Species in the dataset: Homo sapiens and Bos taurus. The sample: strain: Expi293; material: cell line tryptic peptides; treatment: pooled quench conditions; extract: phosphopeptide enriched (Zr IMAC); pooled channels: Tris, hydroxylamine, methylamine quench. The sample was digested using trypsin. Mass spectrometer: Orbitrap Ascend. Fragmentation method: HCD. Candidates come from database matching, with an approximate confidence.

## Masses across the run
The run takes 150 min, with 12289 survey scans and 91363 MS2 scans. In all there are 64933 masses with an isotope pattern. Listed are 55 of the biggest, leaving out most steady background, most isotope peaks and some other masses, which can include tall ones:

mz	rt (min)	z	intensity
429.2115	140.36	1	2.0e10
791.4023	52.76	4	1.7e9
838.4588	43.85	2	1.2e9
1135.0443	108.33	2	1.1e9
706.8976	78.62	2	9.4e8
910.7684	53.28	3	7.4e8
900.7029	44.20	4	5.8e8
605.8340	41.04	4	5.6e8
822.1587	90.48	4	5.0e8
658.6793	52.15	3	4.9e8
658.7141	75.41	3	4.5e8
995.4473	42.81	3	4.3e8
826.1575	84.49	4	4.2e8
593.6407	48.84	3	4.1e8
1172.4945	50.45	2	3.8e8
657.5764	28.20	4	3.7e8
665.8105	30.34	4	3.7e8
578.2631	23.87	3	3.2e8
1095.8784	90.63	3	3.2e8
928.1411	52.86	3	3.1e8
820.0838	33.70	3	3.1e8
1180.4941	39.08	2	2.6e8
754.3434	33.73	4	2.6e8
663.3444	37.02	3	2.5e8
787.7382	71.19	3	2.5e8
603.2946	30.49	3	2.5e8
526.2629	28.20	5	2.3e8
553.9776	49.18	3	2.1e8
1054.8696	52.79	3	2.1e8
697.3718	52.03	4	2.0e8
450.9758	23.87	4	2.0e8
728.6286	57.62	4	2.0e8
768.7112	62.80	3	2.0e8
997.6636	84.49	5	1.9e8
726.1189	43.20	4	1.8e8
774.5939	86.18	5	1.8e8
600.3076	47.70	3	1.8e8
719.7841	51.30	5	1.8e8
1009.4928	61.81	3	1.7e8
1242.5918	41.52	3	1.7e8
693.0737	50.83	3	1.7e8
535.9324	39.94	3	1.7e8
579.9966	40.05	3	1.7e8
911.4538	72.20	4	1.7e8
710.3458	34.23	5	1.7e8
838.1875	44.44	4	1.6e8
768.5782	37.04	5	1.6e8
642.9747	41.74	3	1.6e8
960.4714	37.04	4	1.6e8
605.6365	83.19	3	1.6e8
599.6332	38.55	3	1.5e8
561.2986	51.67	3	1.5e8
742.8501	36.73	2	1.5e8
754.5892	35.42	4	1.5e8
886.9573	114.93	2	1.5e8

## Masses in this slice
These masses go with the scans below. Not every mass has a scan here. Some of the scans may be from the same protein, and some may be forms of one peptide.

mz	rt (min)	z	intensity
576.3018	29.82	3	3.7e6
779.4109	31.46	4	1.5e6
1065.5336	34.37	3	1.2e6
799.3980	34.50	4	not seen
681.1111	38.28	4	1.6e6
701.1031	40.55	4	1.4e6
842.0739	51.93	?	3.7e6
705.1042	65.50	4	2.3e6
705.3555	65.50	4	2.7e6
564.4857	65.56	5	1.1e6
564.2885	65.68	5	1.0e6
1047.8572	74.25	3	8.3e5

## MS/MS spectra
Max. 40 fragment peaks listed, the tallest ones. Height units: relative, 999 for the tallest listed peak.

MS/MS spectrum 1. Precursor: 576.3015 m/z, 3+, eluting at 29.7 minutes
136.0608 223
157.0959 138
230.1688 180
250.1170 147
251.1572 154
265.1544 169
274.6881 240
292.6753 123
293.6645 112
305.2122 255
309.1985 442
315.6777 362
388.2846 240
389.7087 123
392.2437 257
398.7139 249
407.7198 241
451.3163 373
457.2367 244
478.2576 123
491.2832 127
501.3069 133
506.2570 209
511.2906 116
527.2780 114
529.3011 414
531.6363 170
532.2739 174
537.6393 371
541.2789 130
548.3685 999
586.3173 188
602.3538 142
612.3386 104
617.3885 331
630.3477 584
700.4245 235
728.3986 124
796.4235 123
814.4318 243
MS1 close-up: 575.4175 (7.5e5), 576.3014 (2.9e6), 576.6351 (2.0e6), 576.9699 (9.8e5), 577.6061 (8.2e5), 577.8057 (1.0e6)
Explained peaks: {"265.1544": "b2++", "274.6881": "y2++", "305.2122": "tag ion", "309.1985": "y3-H3PO4++", "315.6777": "b3++", "392.2437": "b1+", "398.7139": "b5-H2O++", "407.7198": "b5++", "451.3163": "y1+", "457.2367": "y5++", "501.3069": "a2+", "511.2906": "b2-H2O+", "529.3011": "b2+", "541.2789": "b8-H3PO4++", "548.3685": "y2+", "602.3538": "a3+", "612.3386": "b3-H2O+", "617.3885": "y3-H3PO4+", "630.3477": "b3+", "796.4235": "b5-H2O+", "814.4318": "b5+"}
Possible peptides:
  (+304.21)-SHTPSPTS(+79.97)PK(+304.21) - 98%

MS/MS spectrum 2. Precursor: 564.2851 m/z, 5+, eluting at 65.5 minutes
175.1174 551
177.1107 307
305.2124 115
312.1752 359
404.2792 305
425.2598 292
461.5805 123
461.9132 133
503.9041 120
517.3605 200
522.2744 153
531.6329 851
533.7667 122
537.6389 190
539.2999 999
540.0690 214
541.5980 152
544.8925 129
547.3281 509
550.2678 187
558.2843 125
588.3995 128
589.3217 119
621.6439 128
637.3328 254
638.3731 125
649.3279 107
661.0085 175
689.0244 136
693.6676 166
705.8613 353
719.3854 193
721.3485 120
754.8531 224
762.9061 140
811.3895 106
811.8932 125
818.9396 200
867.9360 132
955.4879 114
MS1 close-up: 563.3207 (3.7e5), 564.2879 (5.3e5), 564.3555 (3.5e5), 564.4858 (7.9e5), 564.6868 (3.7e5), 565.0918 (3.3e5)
Explained peaks: {"175.1174": "y1+", "305.2124": "tag ion", "312.1752": "y2+", "404.2792": "b1+", "425.2598": "y3+", "517.3605": "b2+", "522.2744": "y4-NH3+", "533.7667": "y9-NH3++", "539.2999": "y4+", "588.3995": "b3+", "621.6439": "b13+++", "637.3328": "b9-H3PO4++", "638.3731": "y5+", "693.6676": "b15+++", "705.8613": "b10-H3PO4++", "754.8531": "b10++", "811.3895": "b11++", "811.8932": "b11++ 13C", "818.9396": "b12-H3PO4++", "867.9360": "b12++", "955.4879": "y8+"}
Possible peptides:
  (+304.21)-VLAT(+79.97)EDRSDHLIQTDTVNLHR - 55%
  (+304.21)-VLATEDRS(+79.97)DHLIQTDTVNLHR - 45%

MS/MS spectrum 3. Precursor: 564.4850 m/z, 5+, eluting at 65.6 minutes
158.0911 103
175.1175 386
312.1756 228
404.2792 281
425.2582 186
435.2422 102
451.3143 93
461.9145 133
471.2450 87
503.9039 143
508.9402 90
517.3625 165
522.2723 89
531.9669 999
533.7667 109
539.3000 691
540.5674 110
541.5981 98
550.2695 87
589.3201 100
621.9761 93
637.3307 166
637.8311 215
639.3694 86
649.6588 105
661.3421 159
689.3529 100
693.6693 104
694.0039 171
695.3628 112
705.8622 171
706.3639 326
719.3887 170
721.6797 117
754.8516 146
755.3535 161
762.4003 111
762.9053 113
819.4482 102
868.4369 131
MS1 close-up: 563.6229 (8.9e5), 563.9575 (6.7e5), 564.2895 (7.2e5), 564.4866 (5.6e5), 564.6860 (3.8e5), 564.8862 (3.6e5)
Explained peaks: {"158.0911": "y1-NH3+", "175.1175": "y1+", "312.1756": "y2+", "404.2792": "b1+", "425.2582": "y3+", "517.3625": "b2+", "522.2723": "y4-NH3+", "533.7667": "y9-NH3++", "539.3000": "y4+", "637.3307": "b9-H3PO4++", "637.8311": "b9-H3PO4++ 13C", "693.6693": "b15+++", "694.0039": "b15+++ 13C", "705.8622": "b10-H3PO4++", "706.3639": "b10-H3PO4++ 13C", "754.8516": "b10++", "755.3535": "b10++ 13C", "762.4003": "b11-H3PO4++", "762.9053": "b11-H3PO4++ 13C"}
Possible peptides:
  (+304.21)-VLAT(+79.97)EDRSDHLIQTDTVNLHR picked at isotope +1 - 50%
  (+304.21)-VLATEDRS(+79.97)DHLIQTDTVNLHR picked at isotope +1 - 45%

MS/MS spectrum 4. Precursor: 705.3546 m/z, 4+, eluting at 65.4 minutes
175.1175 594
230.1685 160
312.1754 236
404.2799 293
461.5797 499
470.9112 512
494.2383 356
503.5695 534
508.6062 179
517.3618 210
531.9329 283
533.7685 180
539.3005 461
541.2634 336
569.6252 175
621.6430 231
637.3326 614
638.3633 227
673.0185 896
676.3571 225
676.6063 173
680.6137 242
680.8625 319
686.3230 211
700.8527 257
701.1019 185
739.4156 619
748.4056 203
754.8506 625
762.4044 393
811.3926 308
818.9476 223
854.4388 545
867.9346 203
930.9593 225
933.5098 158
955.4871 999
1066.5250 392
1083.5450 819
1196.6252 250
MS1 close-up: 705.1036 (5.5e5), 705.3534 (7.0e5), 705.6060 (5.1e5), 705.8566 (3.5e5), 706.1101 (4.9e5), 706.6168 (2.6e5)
Explained peaks: {"175.1175": "y1+", "312.1754": "y2+", "404.2799": "b1+", "503.5695": "b10+++", "517.3618": "b2+", "533.7685": "y9-NH3++", "539.3005": "y4+", "541.2634": "b11+++", "621.6430": "b13+++", "637.3326": "b9-H3PO4++", "638.3633": "y5+", "680.6137": "precursor-H3PO4++++", "680.8625": "precursor-H3PO4++++ 13C", "686.3230": "b9++", "700.8527": "precursor-NH3++++", "701.1019": "precursor-NH3++++ 13C", "739.4156": "y6+", "754.8506": "b10++", "762.4044": "b11-H3PO4++", "811.3926": "b11++", "818.9476": "b12-H3PO4++", "854.4388": "y7+", "867.9346": "b12++", "933.5098": "b6+", "955.4871": "y8+", "1066.5250": "y9-NH3+", "1083.5450": "y9+", "1196.6252": "y10+"}
Possible peptides:
  (+304.21)-VLATEDRS(+79.97)DHLIQTDTVNLHR picked at isotope +1 - 75%
  (+304.21)-VLAT(+79.97)EDRSDHLIQTDTVNLHR picked at isotope +1 - 20%

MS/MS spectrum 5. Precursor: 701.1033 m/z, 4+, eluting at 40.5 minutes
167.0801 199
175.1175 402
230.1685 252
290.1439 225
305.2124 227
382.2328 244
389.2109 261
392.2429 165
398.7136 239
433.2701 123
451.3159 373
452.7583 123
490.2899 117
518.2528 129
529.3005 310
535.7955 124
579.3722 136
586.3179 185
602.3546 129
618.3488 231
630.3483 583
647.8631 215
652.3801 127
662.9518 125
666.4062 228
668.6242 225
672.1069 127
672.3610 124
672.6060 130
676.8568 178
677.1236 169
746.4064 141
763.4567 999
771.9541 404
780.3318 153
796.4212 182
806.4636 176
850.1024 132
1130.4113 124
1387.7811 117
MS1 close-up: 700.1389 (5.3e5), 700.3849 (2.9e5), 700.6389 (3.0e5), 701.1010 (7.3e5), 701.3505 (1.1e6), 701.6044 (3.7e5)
Compared with scan 1, the neutral mass is about 1074.50 Da heavier. Shared peaks include scan 1's b1+, b2+, b3+ and y1+.
Explained peaks: {"305.2124": "tag ion", "382.2328": "y4++", "392.2429": "b1+", "398.7136": "b5-H3PO4++", "451.3159": "y1+", "529.3005": "b2+", "579.3722": "y2+", "602.3546": "a3+", "630.3483": "b3+", "666.4062": "y3+", "763.4567": "y4+", "771.9541": "y8++", "796.4212": "b5-H3PO4+", "806.4636": "y9-H3PO4++"}
Possible peptides:
  (+304.21)-SHTPS(+79.97)PTS(+79.97)PK(+304.21)SYPSQK(+304.21) - 95%

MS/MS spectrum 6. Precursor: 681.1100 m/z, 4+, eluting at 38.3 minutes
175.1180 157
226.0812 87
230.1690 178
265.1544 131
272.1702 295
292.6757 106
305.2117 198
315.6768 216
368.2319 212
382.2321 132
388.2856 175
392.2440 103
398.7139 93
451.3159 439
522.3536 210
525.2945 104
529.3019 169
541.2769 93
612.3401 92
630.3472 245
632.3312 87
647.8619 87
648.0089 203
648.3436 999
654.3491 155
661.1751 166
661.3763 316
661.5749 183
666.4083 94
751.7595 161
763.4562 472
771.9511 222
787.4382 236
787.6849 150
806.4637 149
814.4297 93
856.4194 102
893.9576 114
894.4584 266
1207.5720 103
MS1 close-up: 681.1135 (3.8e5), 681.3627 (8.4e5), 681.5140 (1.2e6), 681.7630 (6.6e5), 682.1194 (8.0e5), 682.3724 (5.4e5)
Against scan 5, the neutral mass is about 79.97 Da lighter. Recurring here: scan 5's b1+, b2+, b3+, y1+, y3+, y4+, y4++ and y8++.
Explained peaks: {"265.1544": "b2++", "305.2117": "tag ion", "315.6768": "b3++", "382.2321": "y4++", "392.2440": "b1+", "398.7139": "b5-H2O++", "451.3159": "y1+", "529.3019": "b2+", "541.2769": "b8-H3PO4++", "612.3401": "b3-H2O+", "630.3472": "b3+", "666.4083": "y3+", "763.4562": "y4+", "771.9511": "y8++", "806.4637": "y9-H3PO4++", "814.4297": "b5+"}
Possible peptides:
  (+304.21)-SHTPSPTS(+79.97)PK(+304.21)SYPSQK(+304.21) - 85%
  (+304.21)-SHTPS(+79.97)PTSPK(+304.21)SYPSQK(+304.21) - 10%

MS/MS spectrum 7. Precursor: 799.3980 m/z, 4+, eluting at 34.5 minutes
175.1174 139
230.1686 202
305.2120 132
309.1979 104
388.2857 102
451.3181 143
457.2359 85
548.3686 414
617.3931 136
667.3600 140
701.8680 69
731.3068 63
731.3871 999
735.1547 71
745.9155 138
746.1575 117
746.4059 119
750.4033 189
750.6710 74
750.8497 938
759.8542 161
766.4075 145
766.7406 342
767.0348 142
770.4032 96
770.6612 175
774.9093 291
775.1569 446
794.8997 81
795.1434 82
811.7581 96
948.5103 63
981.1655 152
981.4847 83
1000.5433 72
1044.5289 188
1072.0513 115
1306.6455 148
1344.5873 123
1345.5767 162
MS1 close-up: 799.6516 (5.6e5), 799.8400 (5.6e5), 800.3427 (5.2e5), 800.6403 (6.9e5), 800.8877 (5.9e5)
Relative to scan 1, this peptide measures about 1467.68 Da heavier. Recurring here: scan 1's y1+, y2+ and y5++.
Explained peaks: {"305.2120": "tag ion", "309.1979": "y3-H3PO4++", "451.3181": "y1+", "457.2359": "y5++", "548.3686": "y2+", "617.3931": "y3-H3PO4+", "746.4059": "b5+", "774.9093": "precursor-H3PO4++++", "775.1569": "precursor-H3PO4++++ 13C", "794.8997": "precursor-H2O++++", "795.1434": "precursor-NH3++++", "1000.5433": "b14-H3PO4++", "1044.5289": "b8-H3PO4+"}
Possible peptides:
  (+304.21)-AQGGQTQS(+79.97)PTK(+304.21)SHTPSPTS(+79.97)PK(+304.21) - 55%
  (+304.21)-AQGGQTQSPTK(+304.21)SHT(+79.97)PSPTS(+79.97)PK(+304.21) - 15%
  (+304.21)-AQGGQT(+79.97)QSPTK(+304.21)SHTPSPTS(+79.97)PK(+304.21) - 10%
  (+304.21)-AQGGQTQSPTK(+304.21)S(+79.97)HTPSPTS(+79.97)PK(+304.21) - 5%

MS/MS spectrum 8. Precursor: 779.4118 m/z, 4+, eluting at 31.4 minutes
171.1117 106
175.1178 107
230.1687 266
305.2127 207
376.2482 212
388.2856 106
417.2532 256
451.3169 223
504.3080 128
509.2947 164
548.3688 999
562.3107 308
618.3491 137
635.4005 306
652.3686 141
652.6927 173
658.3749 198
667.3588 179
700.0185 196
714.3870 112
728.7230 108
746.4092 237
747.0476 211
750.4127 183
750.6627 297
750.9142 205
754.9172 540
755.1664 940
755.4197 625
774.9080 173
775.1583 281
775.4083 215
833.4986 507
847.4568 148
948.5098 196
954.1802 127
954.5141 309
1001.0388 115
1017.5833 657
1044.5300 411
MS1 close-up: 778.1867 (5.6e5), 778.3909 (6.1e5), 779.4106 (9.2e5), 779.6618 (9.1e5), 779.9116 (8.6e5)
Explained peaks: {"305.2127": "tag ion", "376.2482": "b1+", "417.2532": "y5++", "451.3169": "y1+", "504.3080": "b2+", "509.2947": "y7++", "548.3688": "y2+", "618.3491": "b4+", "635.4005": "y3+", "658.3749": "y13+++", "700.0185": "b14+++", "746.4092": "b5+", "754.9172": "precursor-H3PO4++++", "755.1664": "precursor-H3PO4++++ 13C", "755.4197": "precursor-H3PO4++++ 13C2", "774.9080": "precursor-H2O++++", "775.1583": "precursor-NH3++++", "775.4083": "precursor-NH3++++ 13C", "833.4986": "y5+", "847.4568": "b6+", "1017.5833": "y7+", "1044.5300": "b8-H3PO4+"}
Possible peptides:
  (+304.21)-AQGGQTQS(+79.97)PTK(+304.21)SHTPSPTSPK(+304.21) - 85%
  (+304.21)-AQGGQTQSPTK(+304.21)SHT(+79.97)PSPTSPK(+304.21) - 5%
  (+304.21)-AQGGQTQSPTK(+304.21)S(+79.97)HTPSPTSPK(+304.21) - 5%

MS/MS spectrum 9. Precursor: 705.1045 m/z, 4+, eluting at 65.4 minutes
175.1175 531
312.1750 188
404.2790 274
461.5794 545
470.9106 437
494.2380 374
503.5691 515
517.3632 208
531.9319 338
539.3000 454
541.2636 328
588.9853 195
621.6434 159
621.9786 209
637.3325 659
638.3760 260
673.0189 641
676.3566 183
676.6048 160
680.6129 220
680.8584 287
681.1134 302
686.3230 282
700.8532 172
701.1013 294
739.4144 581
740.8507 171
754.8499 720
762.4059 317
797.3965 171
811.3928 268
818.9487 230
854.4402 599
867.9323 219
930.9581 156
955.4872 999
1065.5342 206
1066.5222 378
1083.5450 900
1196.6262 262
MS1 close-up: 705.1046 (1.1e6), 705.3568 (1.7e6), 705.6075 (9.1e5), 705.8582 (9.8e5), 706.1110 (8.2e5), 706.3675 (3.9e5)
Explained peaks: {"175.1175": "y1+", "312.1750": "y2+", "404.2790": "b1+", "503.5691": "b10+++", "517.3632": "b2+", "539.3000": "y4+", "541.2636": "b11+++", "621.6434": "b13+++", "621.9786": "b13+++ 13C", "637.3325": "b9-H3PO4++", "680.6129": "precursor-H3PO4++++", "680.8584": "precursor-H3PO4++++ 13C", "681.1134": "precursor-H3PO4++++ 13C2", "686.3230": "b9++", "700.8532": "precursor-NH3++++", "701.1013": "precursor-NH3++++ 13C", "739.4144": "y6+", "754.8499": "b10++", "762.4059": "b11-H3PO4++", "811.3928": "b11++", "818.9487": "b12-H3PO4++", "854.4402": "y7+", "867.9323": "b12++", "955.4872": "y8+", "1065.5342": "y9-H2O+", "1066.5222": "y9-NH3+", "1083.5450": "y9+", "1196.6262": "y10+"}
Possible peptides:
  (+304.21)-VLAT(+79.97)EDRSDHLIQTDTVNLHR - 55%
  (+304.21)-VLATEDRS(+79.97)DHLIQTDTVNLHR - 45%

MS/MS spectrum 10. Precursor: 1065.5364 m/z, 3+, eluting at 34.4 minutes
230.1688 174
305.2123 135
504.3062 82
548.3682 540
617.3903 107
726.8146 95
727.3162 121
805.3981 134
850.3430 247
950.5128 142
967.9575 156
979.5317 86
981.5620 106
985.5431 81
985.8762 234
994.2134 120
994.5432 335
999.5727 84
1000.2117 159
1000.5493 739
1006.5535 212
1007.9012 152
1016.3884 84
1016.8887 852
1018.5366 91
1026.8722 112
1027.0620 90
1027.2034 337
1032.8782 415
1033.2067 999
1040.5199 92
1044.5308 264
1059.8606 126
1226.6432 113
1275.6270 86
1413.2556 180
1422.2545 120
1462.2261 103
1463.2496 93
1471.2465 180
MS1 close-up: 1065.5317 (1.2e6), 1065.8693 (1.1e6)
Explained peaks: {"305.2123": "tag ion", "504.3062": "b2+", "548.3682": "y2+", "617.3903": "y3-H3PO4+", "999.5727": "y7-H3PO4+", "1000.5493": "b14-H3PO4++", "1018.5366": "y13-NH3++", "1027.0620": "y13++", "1032.8782": "precursor-H3PO4+++", "1033.2067": "precursor-H3PO4+++ 13C", "1040.5199": "b14-H2O++", "1044.5308": "b8-H3PO4+", "1059.8606": "precursor-NH3+++"}
Possible peptides:
  (+304.21)-AQGGQTQS(+79.97)PTK(+304.21)SHTPSPTS(+79.97)PK(+304.21) - 55%
  (+304.21)-AQGGQT(+79.97)QSPTK(+304.21)SHTPSPTS(+79.97)PK(+304.21) - 15%
  (+304.21)-AQGGQTQSPTK(+304.21)SHT(+79.97)PSPTS(+79.97)PK(+304.21) - 10%

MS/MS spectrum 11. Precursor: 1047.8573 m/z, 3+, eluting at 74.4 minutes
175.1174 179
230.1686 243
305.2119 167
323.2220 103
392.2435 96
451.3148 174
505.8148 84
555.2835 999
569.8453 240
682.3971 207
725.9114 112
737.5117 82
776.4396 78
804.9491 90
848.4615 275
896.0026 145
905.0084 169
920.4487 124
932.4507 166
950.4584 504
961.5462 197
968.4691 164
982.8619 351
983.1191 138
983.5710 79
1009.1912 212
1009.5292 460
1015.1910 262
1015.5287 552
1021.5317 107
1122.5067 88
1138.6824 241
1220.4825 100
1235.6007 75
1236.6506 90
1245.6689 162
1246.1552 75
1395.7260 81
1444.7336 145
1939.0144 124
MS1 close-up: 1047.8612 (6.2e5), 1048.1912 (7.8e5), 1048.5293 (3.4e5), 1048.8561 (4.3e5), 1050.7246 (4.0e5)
Explained peaks: {"175.1174": "y1+", "305.2119": "tag ion", "505.8148": "b3++", "555.2835": "y5+", "569.8453": "b4++", "682.3971": "b6++", "725.9114": "b7++", "737.5117": "b1+", "776.4396": "b8++", "804.9491": "b9++", "848.4615": "b10++", "896.0026": "b11-H2O++", "905.0084": "b11++", "950.4584": "y10-H3PO4+", "961.5462": "b12++", "1015.1910": "precursor-H3PO4+++", "1015.5287": "precursor-H3PO4+++ 13C", "1122.5067": "y12-H3PO4+", "1138.6824": "b4+", "1220.4825": "y12+", "1235.6007": "y13-H3PO4+"}
Possible peptides:
  (+304.21)-K(+304.21)LC(+57.02)QPQSTGSLLGDPAASS(+79.97)PPGER - 85%
  (+304.21)-K(+304.21)LC(+57.02)QPQSTGSLLGDPAAS(+79.97)SPPGER - 15%

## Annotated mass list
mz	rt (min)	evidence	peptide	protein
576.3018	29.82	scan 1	(+304.21)-SHTPSPTS(+79.97)PK(+304.21)	CAP2
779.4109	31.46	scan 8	(+304.21)-AQGGQTQS(+79.97)PTK(+304.21)SHTPSPTSPK(+304.21) (site uncertain)	CAP2
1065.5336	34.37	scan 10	(+304.21)-AQGGQTQS(+79.97)PTK(+304.21)SHTPSPTS(+79.97)PK(+304.21) (uncertain)	CAP2, if the peptide is right
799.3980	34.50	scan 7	(+304.21)-AQGGQTQS(+79.97)PTK(+304.21)SHTPSPTS(+79.97)PK(+304.21) (site uncertain)	CAP2
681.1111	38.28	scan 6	(+304.21)-SHTPSPTS(+79.97)PK(+304.21)SYPSQK(+304.21) (site uncertain)	CAP2
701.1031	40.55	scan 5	(+304.21)-SHTPS(+79.97)PTS(+79.97)PK(+304.21)SYPSQK(+304.21)	CAP2
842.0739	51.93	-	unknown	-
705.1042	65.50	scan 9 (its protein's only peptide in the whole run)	(+304.21)-VLAT(+79.97)EDRSDHLIQTDTVNLHR (site uncertain)	RAB9A (rests on one peptide)
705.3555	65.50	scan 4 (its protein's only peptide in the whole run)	(+304.21)-VLATEDRS(+79.97)DHLIQTDTVNLHR picked at isotope +1 (site uncertain)	RAB9A (rests on one peptide)
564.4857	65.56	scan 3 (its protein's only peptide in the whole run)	(+304.21)-VLAT(+79.97)EDRSDHLIQTDTVNLHR picked at isotope +1 (site uncertain)	RAB9A (rests on one peptide)
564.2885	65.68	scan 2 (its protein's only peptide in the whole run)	(+304.21)-VLAT(+79.97)EDRSDHLIQTDTVNLHR (site uncertain)	RAB9A (rests on one peptide)
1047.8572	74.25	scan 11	(+304.21)-K(+304.21)LC(+57.02)QPQSTGSLLGDPAASS(+79.97)PPGER (site uncertain)	ELL

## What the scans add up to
- Scans 1, 5, 6, 7 and 8: 3 peptides of Adenylyl cyclase-associated protein 2 (CAP2, P40123). These scans cover residues 294-320 of its 477 residues. Scan 10 may belong here too.